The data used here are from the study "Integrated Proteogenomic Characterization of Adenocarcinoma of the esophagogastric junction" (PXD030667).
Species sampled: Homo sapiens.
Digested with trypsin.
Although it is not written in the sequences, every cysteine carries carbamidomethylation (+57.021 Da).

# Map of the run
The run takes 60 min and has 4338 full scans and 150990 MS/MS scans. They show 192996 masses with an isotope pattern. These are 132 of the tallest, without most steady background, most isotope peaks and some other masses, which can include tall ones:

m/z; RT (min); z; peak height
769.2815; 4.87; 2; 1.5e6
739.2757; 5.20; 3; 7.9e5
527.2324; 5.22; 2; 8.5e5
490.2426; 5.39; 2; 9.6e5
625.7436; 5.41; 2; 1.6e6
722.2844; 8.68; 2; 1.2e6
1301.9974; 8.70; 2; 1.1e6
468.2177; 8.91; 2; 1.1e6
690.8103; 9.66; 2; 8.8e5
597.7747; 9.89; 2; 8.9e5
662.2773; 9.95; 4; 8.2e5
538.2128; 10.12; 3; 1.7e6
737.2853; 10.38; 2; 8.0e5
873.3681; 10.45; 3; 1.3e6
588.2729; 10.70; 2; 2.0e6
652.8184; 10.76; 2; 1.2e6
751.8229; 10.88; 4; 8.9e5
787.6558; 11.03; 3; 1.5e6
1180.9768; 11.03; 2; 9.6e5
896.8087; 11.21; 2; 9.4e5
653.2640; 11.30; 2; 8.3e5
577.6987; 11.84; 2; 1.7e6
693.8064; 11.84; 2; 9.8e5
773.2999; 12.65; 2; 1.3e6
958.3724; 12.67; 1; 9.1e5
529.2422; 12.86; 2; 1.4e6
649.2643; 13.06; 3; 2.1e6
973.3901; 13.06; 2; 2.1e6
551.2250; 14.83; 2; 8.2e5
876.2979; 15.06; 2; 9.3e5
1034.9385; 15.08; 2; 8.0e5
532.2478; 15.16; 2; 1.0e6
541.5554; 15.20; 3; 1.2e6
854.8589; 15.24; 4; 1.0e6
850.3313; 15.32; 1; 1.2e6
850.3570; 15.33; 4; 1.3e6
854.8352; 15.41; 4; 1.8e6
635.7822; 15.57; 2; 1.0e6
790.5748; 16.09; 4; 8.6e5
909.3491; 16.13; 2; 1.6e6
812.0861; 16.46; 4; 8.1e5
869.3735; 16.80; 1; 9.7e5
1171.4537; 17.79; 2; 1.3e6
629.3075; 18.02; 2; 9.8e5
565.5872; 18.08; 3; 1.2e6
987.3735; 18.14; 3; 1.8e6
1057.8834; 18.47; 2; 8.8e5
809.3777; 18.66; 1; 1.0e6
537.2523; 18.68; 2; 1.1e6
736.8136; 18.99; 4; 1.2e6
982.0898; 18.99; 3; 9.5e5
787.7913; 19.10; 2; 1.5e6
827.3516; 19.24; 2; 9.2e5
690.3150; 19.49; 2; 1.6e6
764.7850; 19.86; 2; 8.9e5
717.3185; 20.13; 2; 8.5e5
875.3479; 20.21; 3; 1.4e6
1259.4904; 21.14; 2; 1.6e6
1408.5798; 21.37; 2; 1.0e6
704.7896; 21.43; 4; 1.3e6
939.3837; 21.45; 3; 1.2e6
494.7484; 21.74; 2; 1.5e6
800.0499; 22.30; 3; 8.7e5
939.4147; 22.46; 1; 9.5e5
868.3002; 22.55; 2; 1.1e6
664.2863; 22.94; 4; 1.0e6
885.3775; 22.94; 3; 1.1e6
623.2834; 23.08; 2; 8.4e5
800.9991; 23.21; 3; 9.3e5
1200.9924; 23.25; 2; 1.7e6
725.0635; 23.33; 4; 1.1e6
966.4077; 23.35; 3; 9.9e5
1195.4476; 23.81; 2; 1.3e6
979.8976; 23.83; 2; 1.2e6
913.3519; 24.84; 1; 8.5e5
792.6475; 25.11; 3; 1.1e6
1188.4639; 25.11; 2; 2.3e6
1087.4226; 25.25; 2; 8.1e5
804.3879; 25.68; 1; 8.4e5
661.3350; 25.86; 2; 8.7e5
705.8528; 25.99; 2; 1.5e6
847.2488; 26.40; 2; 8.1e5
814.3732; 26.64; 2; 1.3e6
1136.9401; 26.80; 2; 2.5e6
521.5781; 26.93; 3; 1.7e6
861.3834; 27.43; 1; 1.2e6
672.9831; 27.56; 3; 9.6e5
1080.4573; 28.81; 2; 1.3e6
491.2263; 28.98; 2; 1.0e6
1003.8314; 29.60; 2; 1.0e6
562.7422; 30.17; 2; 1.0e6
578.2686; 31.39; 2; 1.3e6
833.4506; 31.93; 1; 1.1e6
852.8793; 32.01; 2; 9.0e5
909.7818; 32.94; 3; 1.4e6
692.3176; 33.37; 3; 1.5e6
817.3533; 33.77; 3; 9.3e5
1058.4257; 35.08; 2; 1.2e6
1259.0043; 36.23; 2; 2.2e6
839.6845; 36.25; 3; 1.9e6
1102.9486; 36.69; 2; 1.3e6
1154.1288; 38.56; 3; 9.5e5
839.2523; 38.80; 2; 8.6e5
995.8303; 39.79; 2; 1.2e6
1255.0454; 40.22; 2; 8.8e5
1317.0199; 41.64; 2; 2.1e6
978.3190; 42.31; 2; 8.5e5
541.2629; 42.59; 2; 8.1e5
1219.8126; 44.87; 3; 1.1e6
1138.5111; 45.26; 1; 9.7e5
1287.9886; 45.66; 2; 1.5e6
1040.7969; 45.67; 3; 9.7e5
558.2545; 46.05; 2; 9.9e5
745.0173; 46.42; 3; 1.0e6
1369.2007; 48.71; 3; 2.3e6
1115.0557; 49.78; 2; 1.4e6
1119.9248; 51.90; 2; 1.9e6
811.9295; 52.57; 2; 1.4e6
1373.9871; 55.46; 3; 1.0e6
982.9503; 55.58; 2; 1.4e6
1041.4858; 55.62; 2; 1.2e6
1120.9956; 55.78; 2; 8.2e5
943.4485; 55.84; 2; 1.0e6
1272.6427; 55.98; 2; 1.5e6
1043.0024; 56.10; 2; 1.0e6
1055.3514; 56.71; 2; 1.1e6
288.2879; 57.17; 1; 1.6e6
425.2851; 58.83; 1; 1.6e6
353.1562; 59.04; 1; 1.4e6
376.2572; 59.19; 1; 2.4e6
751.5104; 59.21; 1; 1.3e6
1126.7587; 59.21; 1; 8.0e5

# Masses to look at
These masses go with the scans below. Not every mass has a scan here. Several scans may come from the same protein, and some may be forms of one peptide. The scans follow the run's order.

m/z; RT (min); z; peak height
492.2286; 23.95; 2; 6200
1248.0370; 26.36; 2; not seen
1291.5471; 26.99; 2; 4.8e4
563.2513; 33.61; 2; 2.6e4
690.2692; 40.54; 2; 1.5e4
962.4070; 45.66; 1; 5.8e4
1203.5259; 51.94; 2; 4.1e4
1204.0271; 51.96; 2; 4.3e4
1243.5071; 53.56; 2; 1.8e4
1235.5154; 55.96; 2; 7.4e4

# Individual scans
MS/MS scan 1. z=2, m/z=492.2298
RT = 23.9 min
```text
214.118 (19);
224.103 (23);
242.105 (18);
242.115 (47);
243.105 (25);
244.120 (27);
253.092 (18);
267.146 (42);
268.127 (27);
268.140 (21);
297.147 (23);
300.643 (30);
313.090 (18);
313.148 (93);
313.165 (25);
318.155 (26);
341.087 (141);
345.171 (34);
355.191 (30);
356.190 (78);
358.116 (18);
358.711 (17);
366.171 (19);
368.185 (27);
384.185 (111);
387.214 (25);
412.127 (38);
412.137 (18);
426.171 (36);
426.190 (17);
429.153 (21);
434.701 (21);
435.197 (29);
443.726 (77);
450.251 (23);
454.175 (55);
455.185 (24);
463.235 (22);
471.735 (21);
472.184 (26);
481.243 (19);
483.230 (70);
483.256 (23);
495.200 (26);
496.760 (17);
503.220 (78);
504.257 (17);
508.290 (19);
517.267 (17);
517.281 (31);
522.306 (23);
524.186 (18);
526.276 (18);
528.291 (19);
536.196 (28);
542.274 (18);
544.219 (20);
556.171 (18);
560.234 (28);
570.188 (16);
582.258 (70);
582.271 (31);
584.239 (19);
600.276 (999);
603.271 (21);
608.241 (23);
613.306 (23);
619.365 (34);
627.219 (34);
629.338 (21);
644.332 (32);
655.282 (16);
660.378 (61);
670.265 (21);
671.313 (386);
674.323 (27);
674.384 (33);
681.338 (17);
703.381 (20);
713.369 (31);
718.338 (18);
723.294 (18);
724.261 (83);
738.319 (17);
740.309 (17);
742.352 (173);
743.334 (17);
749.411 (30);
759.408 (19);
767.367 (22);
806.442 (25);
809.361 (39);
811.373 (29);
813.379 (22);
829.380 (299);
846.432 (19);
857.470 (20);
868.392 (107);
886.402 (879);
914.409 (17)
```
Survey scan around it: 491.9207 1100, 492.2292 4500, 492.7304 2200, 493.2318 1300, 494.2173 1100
Likeliest peptide: PGSAAPY[Phospho]LK - almost certain, 99%
Protein: Signal transducer and activator of transcription 3 (STAT3, P40763)
Fragment ions: a3 = 214.118 | b3-H2O = 224.103 | b3 = 242.115 | y4^2+ = 300.643 | b4 = 313.148 | int. PY[Phospho] = 341.087 | a5 = 356.190 | b5-H2O = 366.171 | b5 = 384.185 | int. APY[Phospho] = 412.127 | y8-H2O^2+ = 434.701 | y8-NH3^2+ = 435.197 | int. PY[Phospho]L = 454.175 | b6-H2O = 463.235 | b6 = 481.243 | precursor-H2O^2+ = 483.230 | y3 = 503.220 | y4 = 600.276 | y5 = 671.313 | b7 = 724.261 | y6 = 742.352 | y7-H2O = 811.373 | y7 = 829.380 | y8-H2O = 868.392 | y8 = 886.402

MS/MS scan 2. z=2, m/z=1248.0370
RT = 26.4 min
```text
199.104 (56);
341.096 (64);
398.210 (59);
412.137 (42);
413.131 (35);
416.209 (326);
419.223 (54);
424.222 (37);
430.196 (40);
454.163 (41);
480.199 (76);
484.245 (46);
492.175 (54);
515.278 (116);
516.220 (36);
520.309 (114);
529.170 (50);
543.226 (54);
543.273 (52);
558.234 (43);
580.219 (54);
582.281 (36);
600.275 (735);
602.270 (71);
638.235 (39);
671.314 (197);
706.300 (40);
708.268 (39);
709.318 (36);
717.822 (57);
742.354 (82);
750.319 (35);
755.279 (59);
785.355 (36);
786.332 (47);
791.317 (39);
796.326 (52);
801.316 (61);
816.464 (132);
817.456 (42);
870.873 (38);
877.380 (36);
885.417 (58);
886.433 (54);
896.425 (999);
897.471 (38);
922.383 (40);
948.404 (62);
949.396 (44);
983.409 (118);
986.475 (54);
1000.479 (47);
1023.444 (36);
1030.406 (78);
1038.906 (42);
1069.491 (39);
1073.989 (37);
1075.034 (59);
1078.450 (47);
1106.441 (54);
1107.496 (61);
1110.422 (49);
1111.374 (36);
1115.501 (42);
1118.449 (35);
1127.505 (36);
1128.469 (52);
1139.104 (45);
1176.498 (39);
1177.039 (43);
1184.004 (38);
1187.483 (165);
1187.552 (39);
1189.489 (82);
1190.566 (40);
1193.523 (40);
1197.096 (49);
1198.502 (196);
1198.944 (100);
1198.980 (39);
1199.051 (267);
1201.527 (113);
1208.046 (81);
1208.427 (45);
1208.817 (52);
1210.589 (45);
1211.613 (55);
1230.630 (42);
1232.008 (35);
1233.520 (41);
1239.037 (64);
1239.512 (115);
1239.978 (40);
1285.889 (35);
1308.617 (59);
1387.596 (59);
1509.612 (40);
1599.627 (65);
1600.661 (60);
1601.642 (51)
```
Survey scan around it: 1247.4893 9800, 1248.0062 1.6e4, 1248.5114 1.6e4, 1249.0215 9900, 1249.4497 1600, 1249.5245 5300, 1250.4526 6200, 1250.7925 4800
Likeliest peptide: YCRPESQEHPEADPGAAPY[Phospho]LK - highly likely, 90%
Protein: a variant or close relative of Signal transducer and activator of transcription 3 (STAT3, P40763)
Fragment ions: b3 = 480.199 | y4 = 600.275 | y5 = 671.314 | b5 = 706.300 | y6 = 742.354 | b13-H2O^2+ = 791.317 | b15^2+ = 877.380 | y8 = 896.425 | b17^2+ = 948.404 | b19^2+ = 1118.449 | b9 = 1187.483 | y11-H2O = 1193.523 | precursor-H3PO4^2+ = 1199.051 | precursor-H2O^2+ = 1239.037 | precursor-NH3^2+ = 1239.512 | b13 = 1599.627

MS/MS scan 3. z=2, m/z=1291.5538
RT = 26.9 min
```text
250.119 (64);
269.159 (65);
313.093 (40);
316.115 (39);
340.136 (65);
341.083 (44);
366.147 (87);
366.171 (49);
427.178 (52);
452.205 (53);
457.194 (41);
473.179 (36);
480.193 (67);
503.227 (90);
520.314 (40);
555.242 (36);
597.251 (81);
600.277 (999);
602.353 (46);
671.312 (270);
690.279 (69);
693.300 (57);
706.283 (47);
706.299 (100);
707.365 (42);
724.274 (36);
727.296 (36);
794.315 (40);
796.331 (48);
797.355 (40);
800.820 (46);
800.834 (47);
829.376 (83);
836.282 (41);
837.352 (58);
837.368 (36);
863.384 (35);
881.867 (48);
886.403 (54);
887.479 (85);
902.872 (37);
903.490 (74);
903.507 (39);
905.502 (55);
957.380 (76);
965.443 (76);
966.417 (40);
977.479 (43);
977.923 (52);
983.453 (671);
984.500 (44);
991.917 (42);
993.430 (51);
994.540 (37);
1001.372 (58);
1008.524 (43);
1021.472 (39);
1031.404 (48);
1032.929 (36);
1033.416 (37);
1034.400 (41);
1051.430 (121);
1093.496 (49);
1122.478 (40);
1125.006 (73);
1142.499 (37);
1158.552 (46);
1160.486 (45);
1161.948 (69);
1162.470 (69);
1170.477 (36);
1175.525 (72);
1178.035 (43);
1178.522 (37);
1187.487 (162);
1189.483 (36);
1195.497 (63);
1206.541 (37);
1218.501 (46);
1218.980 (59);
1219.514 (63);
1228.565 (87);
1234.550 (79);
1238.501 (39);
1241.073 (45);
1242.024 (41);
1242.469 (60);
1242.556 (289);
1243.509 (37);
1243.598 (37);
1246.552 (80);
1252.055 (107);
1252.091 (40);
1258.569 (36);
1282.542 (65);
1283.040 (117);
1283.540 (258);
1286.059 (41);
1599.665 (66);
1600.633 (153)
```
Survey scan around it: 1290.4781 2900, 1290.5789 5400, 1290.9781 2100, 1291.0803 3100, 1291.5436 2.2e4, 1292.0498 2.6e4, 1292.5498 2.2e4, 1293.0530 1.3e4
Compared with scan 1, the neutral mass is about 1598.65 Da heavier. Shared peaks include scan 1's y3, y4, y5, y7 and y8.
Likeliest peptide: YCRPESQEHPEADPGSAAPY[Phospho]LK - highly likely, 90%
Protein: Signal transducer and activator of transcription 3 (STAT3, P40763)
Fragment ions: int. EAD = 316.115 | a3 = 452.205 | y3 = 503.227 | y4 = 600.277 | y5 = 671.312 | b5 = 706.299 | y7 = 829.376 | y8 = 886.403 | y9-H2O = 965.443 | y9-NH3 = 966.417 | y9 = 983.453 | b18^2+ = 991.917 | b8-NH3 = 1033.416 | b20^2+ = 1161.948 | b9-NH3 = 1170.477 | b9 = 1187.487 | b21^2+ = 1218.501 | precursor-H3PO4^2+ = 1242.556 | precursor-H2O^2+ = 1282.542 | precursor-NH3^2+ = 1283.040 | precursor-NH3^2+ M+1 = 1283.540 | b13 = 1599.665

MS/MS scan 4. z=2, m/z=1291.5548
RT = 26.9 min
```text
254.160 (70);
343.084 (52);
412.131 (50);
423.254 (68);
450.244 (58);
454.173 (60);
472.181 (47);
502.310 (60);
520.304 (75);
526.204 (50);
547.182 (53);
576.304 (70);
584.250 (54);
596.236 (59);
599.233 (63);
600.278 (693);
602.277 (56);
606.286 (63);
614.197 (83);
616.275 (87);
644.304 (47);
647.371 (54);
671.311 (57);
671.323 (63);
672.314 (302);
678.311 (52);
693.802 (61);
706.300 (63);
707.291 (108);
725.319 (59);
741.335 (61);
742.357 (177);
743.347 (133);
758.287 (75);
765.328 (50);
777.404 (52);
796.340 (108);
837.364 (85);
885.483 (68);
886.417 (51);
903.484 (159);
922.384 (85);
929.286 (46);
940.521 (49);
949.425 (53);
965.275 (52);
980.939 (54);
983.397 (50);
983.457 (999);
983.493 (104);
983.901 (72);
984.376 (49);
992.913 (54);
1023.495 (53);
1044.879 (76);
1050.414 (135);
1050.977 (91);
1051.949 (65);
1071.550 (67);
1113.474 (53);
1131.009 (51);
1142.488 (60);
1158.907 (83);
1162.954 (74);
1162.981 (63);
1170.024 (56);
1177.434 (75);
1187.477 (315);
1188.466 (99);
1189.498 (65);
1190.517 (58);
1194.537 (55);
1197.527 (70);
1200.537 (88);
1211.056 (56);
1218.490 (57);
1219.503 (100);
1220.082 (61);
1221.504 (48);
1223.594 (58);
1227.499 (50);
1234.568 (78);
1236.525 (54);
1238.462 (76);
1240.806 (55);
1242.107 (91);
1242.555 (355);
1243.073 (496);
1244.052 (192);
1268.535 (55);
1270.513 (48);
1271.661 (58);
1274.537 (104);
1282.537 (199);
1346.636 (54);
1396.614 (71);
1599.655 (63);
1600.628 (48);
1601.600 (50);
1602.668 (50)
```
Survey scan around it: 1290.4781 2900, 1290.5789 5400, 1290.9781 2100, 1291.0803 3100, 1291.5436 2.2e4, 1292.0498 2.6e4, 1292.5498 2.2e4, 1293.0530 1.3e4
The same precursor as scan 3 and at about the same time. Shared peaks include that scan's b5, b9, b13, b21^2+, y4, y5, y8 and y9.
Likeliest peptide: YCRPESQEHPEADPGSAAPY[Phospho]LK - almost certain, 98%
Protein: Signal transducer and activator of transcription 3 (STAT3, P40763)
Fragment ions: int. PY[Phospho]L = 454.173 | y4 = 600.278 | y5 = 671.311 | b5 = 706.300 | b11^2+ = 707.291 | y6-NH3 = 725.319 | y6 = 742.357 | y8 = 886.417 | b18-NH3^2+ = 983.397 | y9 = 983.457 | b18-NH3^2+ M+1 = 983.901 | b8 = 1050.414 | y19^2+ = 1051.949 | b9 = 1187.477 | b21^2+ = 1218.490 | precursor-H3PO4^2+ = 1242.555 | precursor-H2O^2+ = 1282.537 | b13 = 1599.655

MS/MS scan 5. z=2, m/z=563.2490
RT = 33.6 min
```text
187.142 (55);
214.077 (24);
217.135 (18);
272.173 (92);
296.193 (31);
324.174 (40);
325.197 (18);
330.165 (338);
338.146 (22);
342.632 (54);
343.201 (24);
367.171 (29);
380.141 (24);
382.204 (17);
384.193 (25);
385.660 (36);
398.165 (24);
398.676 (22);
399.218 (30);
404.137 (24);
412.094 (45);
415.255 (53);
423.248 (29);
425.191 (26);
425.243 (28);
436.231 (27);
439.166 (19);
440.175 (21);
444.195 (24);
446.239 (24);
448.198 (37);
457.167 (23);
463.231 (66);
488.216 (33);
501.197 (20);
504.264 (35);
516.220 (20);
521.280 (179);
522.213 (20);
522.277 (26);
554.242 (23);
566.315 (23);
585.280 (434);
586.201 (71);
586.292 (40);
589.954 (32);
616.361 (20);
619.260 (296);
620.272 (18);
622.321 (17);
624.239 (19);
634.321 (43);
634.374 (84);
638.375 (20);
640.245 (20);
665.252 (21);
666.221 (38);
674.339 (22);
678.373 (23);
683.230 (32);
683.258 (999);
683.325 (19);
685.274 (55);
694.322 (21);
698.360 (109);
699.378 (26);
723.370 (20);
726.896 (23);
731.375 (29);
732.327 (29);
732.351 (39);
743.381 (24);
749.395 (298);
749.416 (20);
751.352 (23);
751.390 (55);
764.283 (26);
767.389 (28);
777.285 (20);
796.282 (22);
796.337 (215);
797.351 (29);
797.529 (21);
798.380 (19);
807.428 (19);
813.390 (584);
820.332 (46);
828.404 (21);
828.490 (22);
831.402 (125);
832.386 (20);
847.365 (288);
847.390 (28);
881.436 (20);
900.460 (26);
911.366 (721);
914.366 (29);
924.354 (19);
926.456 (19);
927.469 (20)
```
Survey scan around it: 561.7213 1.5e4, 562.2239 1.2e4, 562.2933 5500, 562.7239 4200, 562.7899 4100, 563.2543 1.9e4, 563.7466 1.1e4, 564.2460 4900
Likeliest peptide: TIDLPM[Oxidation]S[Phospho]PR - almost certain, 99%
Protein: Signal transducer and activator of transcription 3 (STAT3, P40763)
Fragment ions: a2 = 187.142 | y2 = 272.173 | b3 = 330.165 | y6^2+ = 398.676 | int. PM[Oxidation]S[Phospho] = 412.094 | b4-H2O = 425.243 | y3 = 439.166 | precursor-H2O^2+ = 554.242 | y5-H3PO4 = 585.280 | y4 = 586.201 | y5-CH4SO = 619.260 | y5-H2O = 665.252 | y5-NH3 = 666.221 | y5 = 683.258 | y6-H3PO4 = 698.360 | y6 = 796.337 | y7-H3PO4 = 813.390 | y7-CH4SO = 847.365 | y7 = 911.366

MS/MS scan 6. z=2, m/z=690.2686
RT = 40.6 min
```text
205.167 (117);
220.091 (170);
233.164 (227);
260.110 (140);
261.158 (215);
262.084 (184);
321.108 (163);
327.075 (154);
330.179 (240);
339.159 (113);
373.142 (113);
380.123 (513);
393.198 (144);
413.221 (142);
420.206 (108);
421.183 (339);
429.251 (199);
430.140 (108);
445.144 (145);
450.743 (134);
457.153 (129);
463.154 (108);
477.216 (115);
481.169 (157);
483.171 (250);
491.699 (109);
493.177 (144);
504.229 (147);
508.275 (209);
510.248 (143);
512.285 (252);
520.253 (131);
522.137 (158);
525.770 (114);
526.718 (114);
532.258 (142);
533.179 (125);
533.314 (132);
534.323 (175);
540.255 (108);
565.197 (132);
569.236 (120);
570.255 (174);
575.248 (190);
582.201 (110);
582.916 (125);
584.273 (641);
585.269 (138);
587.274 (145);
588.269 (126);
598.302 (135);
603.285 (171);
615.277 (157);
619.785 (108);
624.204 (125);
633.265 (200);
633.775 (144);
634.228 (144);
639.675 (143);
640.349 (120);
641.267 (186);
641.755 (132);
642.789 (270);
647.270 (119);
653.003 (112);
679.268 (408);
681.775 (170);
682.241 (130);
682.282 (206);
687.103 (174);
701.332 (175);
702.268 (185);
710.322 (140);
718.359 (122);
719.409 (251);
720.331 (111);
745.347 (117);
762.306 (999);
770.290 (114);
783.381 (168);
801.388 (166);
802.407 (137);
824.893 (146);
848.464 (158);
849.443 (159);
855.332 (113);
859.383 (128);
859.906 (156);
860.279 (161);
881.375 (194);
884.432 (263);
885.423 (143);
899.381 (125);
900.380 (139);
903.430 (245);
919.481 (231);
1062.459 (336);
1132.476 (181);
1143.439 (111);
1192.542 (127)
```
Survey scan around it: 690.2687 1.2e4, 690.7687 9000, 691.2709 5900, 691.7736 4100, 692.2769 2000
Likeliest peptide: FICVT[Phospho]PTTCSN - almost certain, 98%
Protein: Signal transducer and activator of transcription 3 (STAT3, P40763)
Fragment ions: y2 = 220.091 | a2 = 233.164 | b2 = 261.158 | y3 = 380.123 | a3 = 393.198 | b3 = 421.183 | y4-H2O = 463.154 | y4 = 481.169 | b4 = 520.253 | y5-NH3 = 565.197 | b5-H3PO4 = 603.285 | y6 = 679.268 | y7-H3PO4 = 762.306 | b7-H3PO4 = 801.388 | y7 = 860.279 | b7-H2O = 881.375 | b7 = 899.381 | b7 M+1 = 900.380 | b9-H3PO4 = 1062.459

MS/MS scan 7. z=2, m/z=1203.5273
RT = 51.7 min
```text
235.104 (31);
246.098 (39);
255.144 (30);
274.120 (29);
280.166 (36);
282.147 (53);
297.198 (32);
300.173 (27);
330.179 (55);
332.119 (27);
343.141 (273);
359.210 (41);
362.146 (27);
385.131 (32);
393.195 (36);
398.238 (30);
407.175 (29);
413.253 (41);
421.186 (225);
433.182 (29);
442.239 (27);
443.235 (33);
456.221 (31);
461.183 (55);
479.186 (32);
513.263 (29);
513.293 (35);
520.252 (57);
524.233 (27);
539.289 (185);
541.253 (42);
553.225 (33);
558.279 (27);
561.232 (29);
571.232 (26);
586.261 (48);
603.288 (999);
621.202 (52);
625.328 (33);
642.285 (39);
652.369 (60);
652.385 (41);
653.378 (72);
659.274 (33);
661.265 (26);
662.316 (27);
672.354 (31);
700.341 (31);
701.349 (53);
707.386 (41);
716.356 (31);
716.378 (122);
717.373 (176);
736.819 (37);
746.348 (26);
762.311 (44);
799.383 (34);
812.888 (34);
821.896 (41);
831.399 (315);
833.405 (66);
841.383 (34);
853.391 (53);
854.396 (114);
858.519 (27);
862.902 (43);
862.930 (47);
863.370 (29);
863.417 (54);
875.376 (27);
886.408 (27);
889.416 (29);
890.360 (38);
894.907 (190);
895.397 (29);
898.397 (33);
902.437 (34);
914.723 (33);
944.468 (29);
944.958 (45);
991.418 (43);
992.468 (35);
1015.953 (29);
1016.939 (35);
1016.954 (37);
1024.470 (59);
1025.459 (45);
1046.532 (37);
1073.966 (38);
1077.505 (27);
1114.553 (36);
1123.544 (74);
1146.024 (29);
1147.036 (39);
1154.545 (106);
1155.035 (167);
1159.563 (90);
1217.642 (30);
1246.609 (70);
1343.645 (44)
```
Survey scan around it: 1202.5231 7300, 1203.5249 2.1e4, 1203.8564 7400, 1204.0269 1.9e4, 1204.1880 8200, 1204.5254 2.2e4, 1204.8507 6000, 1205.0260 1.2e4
Compared with scan 6, the neutral mass is about 1026.52 Da heavier. The peaks in common include scan 6's b3 and b4. Shifted by that mass: that scan's y2 to 1246.609 (y11 here).
Likeliest peptide: FICVT[Phospho]PTTCSNTIDLPM[Oxidation]SPR - highly likely, 90%
Protein: Signal transducer and activator of transcription 3 (STAT3, P40763)
Fragment ions: y2-NH3 = 255.144 | int. IC = 274.120 | y3 = 359.210 | a3 = 393.195 | b3 = 421.186 | y4-CH4SO = 442.239 | int. VT[Phospho]PT = 479.186 | b4 = 520.252 | y5-CH4SO = 539.289 | y5-NH3 = 586.261 | y5 = 603.288 | y6-CH4SO = 652.369 | b6-H3PO4 = 700.341 | y6 = 716.378 | y7 = 831.399 | y15^2+ = 853.391 | y16-H3PO4^2+ = 894.907 | b8-H3PO4 = 902.437 | y8 = 944.468 | y18-H3PO4^2+ = 1024.470 | precursor-H3PO4^2+ = 1154.545 | y10 = 1159.563 | y11 = 1246.609

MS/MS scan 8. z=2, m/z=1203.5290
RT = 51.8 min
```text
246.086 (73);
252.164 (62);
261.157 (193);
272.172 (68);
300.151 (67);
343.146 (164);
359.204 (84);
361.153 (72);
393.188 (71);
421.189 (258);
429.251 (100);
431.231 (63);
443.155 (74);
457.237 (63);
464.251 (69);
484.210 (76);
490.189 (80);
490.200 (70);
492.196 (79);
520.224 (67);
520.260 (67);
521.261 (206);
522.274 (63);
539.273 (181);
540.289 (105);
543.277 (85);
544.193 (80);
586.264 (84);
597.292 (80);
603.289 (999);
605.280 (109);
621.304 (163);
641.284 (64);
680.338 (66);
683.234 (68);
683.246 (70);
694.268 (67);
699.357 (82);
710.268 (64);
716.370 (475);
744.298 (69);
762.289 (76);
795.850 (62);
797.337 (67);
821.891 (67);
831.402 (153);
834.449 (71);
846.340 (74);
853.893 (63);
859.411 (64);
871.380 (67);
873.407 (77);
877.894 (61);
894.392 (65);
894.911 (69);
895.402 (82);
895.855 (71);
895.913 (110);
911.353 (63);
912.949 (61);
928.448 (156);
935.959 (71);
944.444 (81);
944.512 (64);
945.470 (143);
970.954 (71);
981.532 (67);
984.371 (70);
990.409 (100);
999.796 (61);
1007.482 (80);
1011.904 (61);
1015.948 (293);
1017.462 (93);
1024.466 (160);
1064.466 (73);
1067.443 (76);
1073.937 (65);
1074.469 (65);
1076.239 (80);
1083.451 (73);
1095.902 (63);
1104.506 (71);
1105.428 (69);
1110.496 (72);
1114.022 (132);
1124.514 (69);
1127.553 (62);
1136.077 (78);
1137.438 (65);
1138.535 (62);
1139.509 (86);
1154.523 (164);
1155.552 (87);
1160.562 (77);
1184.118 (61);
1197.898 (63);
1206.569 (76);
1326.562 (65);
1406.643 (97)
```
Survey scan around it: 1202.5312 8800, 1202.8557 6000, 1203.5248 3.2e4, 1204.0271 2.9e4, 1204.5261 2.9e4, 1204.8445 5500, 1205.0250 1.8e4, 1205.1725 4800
Likeliest peptide: FICVTPTT[Phospho]CSNTIDLPM[Oxidation]SPR - less likely, 30%; or FICVTPTTCS[Phospho]NTIDLPM[Oxidation]SPR - less likely, 30%; or FICVTPT[Phospho]TCSNTIDLPM[Oxidation]SPR - less likely, 20%; or FICVTPTTCSNT[Phospho]IDLPM[Oxidation]SPR - less likely, 15%
Protein: Signal transducer and activator of transcription 3 (STAT3, P40763)
Fragment ions (best match): b2 = 261.157 | y2 = 272.172 | int. CVT-H2O = 343.146 | y3 = 359.204 | int. CVT = 361.153 | a3 = 393.188 | b3 = 421.189 | b4 = 520.260 | y5-NH3 = 586.264 | y5 = 603.289 | b5 = 621.304 | y6-NH3 = 699.357 | y6 = 716.370 | y7 = 831.402 | y16-H3PO4^2+ = 894.911 | y17-H3PO4^2+ = 944.444 | y9-CH4SO = 981.532 | y18-H3PO4^2+ = 1024.466 | precursor-H3PO4^2+ = 1154.523 | y12 = 1406.643

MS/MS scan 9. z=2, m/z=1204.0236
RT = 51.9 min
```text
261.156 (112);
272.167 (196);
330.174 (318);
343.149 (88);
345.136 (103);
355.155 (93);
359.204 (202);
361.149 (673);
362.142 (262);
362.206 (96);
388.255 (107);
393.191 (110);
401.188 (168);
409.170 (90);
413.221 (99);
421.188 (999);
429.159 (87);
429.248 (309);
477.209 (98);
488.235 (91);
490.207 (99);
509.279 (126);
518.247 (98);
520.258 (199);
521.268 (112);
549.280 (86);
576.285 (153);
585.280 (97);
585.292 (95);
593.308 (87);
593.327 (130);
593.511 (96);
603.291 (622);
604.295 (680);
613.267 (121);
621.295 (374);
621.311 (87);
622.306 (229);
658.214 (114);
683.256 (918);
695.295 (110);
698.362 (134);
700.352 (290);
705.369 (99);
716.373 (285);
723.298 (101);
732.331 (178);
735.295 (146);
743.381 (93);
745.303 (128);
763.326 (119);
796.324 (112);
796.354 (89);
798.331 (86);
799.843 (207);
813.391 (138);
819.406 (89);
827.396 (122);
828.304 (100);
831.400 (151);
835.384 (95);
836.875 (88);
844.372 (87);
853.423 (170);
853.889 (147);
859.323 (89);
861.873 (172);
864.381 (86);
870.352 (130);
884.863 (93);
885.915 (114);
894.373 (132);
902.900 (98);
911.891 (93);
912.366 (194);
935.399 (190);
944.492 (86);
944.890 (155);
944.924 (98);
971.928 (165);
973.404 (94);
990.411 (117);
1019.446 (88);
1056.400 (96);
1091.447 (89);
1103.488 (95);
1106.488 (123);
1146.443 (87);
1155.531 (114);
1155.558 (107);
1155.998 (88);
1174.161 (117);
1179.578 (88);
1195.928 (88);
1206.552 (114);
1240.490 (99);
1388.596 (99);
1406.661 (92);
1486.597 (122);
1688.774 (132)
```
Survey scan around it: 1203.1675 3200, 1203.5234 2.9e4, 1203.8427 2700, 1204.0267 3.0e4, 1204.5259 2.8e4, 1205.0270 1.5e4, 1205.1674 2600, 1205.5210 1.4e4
Likeliest peptide: FICVTPTTCSNT[Phospho]IDLPM[Oxidation]SPR picked at isotope +1 - less likely, 35%; or FICVTPTTCS[Phospho]NTIDLPM[Oxidation]SPR picked at isotope +1 - less likely, 30%; or FICVTPTTCSNTIDLPM[Oxidation]S[Phospho]PR picked at isotope +1 - less likely, 15%; or FICVTPTT[Phospho]CSN[Deamidated]TIDLPM[Oxidation]SPR - less likely, 10%
Protein: Signal transducer and activator of transcription 3 (STAT3, P40763)
Fragment ions (best match): b2 = 261.156 | y2 = 272.167 | y3 = 359.204 | a3 = 393.191 | b3 = 421.188 | y4-H2O = 488.235 | b4 = 520.258 | y5-H2O = 585.280 | a5 = 593.308 | y5 = 603.291 | y5 M+1 = 604.295 | b5 = 621.311 | y6-H2O = 698.362 | b6-H2O = 700.352 | y6 = 716.373 | y12-NH3^2+ = 735.295 | y7-H2O = 813.391 | b7 = 819.406 | y7 = 831.400 | y15-NH3^2+ = 884.863 | y16-NH3^2+ = 935.399 | y8 = 944.492 | y12 = 1486.597

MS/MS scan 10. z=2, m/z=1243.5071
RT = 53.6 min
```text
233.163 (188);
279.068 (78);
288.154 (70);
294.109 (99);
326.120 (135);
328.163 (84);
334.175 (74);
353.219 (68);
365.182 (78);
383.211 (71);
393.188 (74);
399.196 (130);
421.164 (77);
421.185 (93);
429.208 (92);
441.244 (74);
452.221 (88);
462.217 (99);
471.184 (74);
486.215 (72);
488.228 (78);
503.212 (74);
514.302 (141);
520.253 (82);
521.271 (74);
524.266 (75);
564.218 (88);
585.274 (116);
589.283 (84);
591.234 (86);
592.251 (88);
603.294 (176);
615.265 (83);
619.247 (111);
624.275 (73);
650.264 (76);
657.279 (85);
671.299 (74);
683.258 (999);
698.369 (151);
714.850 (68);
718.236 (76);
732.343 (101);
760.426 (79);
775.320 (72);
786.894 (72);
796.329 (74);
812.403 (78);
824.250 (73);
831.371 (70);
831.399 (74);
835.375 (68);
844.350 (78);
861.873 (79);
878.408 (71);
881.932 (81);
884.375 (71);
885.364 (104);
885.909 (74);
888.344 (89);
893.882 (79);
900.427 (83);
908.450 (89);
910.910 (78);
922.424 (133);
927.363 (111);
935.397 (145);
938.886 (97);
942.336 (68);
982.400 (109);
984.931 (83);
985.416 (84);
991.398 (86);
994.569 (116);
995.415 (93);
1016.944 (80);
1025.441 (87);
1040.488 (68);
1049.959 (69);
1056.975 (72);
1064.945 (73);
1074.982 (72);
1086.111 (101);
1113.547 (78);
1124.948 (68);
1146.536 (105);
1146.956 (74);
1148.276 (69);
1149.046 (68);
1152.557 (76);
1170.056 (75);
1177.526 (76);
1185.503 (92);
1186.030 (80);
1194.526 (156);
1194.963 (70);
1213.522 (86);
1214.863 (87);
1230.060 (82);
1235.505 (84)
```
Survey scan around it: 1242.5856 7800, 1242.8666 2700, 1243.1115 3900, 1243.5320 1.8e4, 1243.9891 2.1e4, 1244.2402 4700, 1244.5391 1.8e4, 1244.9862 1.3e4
Likeliest peptide: FICVTPTTCS[Phospho]NTIDLPM[Oxidation]S[Phospho]PR - less likely, 35%; or FICVTPTTCSNT[Phospho]IDLPM[Oxidation]S[Phospho]PR - less likely, 20%; or FICVTPTT[Phospho]CSNTIDLPM[Oxidation]S[Phospho]PR - less likely, 10%; or FICVT[Phospho]PTTCSNTIDLPM[Oxidation]S[Phospho]PR - less likely, 10%
Protein: Signal transducer and activator of transcription 3 (STAT3, P40763), if the peptide is right
Fragment ions (best match): a2 = 233.163 | a3 = 393.188 | y3-H2O = 421.164 | b3 = 421.185 | y4-H3PO4 = 488.228 | b4 = 520.253 | y5-H3PO4 = 585.274 | b5-H2O = 603.294 | y5 = 683.258 | y6-H3PO4 = 698.369 | y6-CH4SO = 732.343 | y6 = 796.329 | y15-H3PO4^2+ = 884.375 | precursor-H3PO4^2+ = 1194.526

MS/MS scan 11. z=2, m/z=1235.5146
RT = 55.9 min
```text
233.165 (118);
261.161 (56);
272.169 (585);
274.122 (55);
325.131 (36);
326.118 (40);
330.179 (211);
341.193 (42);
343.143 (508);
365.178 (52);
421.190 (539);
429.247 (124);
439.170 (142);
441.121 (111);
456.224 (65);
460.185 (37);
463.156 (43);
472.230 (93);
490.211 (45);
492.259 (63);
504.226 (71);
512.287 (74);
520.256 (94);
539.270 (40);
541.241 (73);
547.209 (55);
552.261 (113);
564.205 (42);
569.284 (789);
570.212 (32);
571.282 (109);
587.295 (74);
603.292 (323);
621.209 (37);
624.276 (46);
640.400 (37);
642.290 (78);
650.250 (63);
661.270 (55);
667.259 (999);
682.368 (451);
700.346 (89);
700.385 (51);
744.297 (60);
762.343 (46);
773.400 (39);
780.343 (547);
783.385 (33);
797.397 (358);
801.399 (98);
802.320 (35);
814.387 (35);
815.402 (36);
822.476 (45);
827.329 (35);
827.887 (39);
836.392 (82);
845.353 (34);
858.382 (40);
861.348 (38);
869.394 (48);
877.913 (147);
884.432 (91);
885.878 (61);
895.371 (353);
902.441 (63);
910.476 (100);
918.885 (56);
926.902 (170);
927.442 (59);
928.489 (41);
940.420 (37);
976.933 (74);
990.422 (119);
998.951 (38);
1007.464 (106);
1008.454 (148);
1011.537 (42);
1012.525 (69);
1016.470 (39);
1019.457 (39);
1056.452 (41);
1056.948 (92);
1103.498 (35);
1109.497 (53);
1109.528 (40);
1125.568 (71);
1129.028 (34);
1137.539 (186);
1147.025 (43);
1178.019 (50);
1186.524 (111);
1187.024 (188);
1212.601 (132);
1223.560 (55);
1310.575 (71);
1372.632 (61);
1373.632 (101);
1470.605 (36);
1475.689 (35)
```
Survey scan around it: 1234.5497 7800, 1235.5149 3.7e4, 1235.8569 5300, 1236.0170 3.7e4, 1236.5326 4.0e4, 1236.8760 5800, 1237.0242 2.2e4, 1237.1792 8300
Compared with scan 7, this peptide measures about 63.97 Da heavier. Shared peaks include that scan's b3 and b4. Moved by the same mass: that scan's y5 to 667.259, y6 to 780.343, y7 to 895.371, y8 to 1008.454, y10 to 1223.560.
Likeliest peptide: FICVT[Phospho]PTTCSNTIDLPMS[Phospho]PR - highly likely, 95%
Protein: Signal transducer and activator of transcription 3 (STAT3, P40763)
Fragment ions: a2 = 233.165 | b2 = 261.161 | y2 = 272.169 | int. IC = 274.122 | y3-H3PO4 = 341.193 | b3 = 421.190 | y3 = 439.170 | int. CVT[Phospho] = 441.121 | int. PTTC = 460.185 | int. TCSN = 463.156 | y4-H3PO4 = 472.230 | a4 = 492.259 | b4 = 520.256 | y5-H3PO4 = 569.284 | y4 = 570.212 | b5-H3PO4 = 603.292 | y5 = 667.259 | y6-H3PO4 = 682.368 | b6-H3PO4 = 700.346 | y6-H2O = 762.343 | y6 = 780.343 | y7-H3PO4 = 797.397 | b7-H3PO4 = 801.399 | y15-H3PO4^2+ = 836.392 | y7 = 895.371 | b8-H3PO4 = 902.441 | y8-H3PO4 = 910.476 | y16-H3PO4^2+ = 926.902 | y8 = 1008.454 | y9-H3PO4 = 1011.537 | y18-H3PO4^2+ = 1056.452 | y18-H3PO4^2+ M+1 = 1056.948 | y9 = 1109.497 | y10-H3PO4 = 1125.568 | precursor-H3PO4^2+ = 1186.524 | precursor-H3PO4^2+ M+1 = 1187.024 | y11-H3PO4 = 1212.601 | y10 = 1223.560 | y11 = 1310.575 | y12-H3PO4 = 1372.632 | y12-H3PO4 M+1 = 1373.632 | y12 = 1470.605

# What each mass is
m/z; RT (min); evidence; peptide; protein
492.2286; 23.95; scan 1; PGSAAPY[Phospho]LK; STAT3
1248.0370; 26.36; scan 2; YCRPESQEHPEADPGAAPY[Phospho]LK; a variant or close relative of STAT3
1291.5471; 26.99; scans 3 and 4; YCRPESQEHPEADPGSAAPY[Phospho]LK; STAT3
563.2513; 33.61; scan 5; TIDLPM[Oxidation]S[Phospho]PR; STAT3
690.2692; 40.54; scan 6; FICVT[Phospho]PTTCSN; STAT3
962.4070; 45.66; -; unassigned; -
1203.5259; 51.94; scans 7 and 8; FICVT[Phospho]PTTCSNTIDLPM[Oxidation]SPR; STAT3
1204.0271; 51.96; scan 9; FICVTPTTCSNT[Phospho]IDLPM[Oxidation]SPR picked at isotope +1 (modification uncertain); STAT3
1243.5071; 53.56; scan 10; FICVTPTTCS[Phospho]NTIDLPM[Oxidation]S[Phospho]PR (only a guess); STAT3, if the peptide is right
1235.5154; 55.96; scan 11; FICVT[Phospho]PTTCSNTIDLPMS[Phospho]PR; STAT3

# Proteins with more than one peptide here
- Scans 1, 2, 3, 4, 5, 6, 7, 8, 9 and 11: 6 peptides of Signal transducer and activator of transcription 3 (STAT3, P40763) or of its close relatives. Scan 10 may belong here too.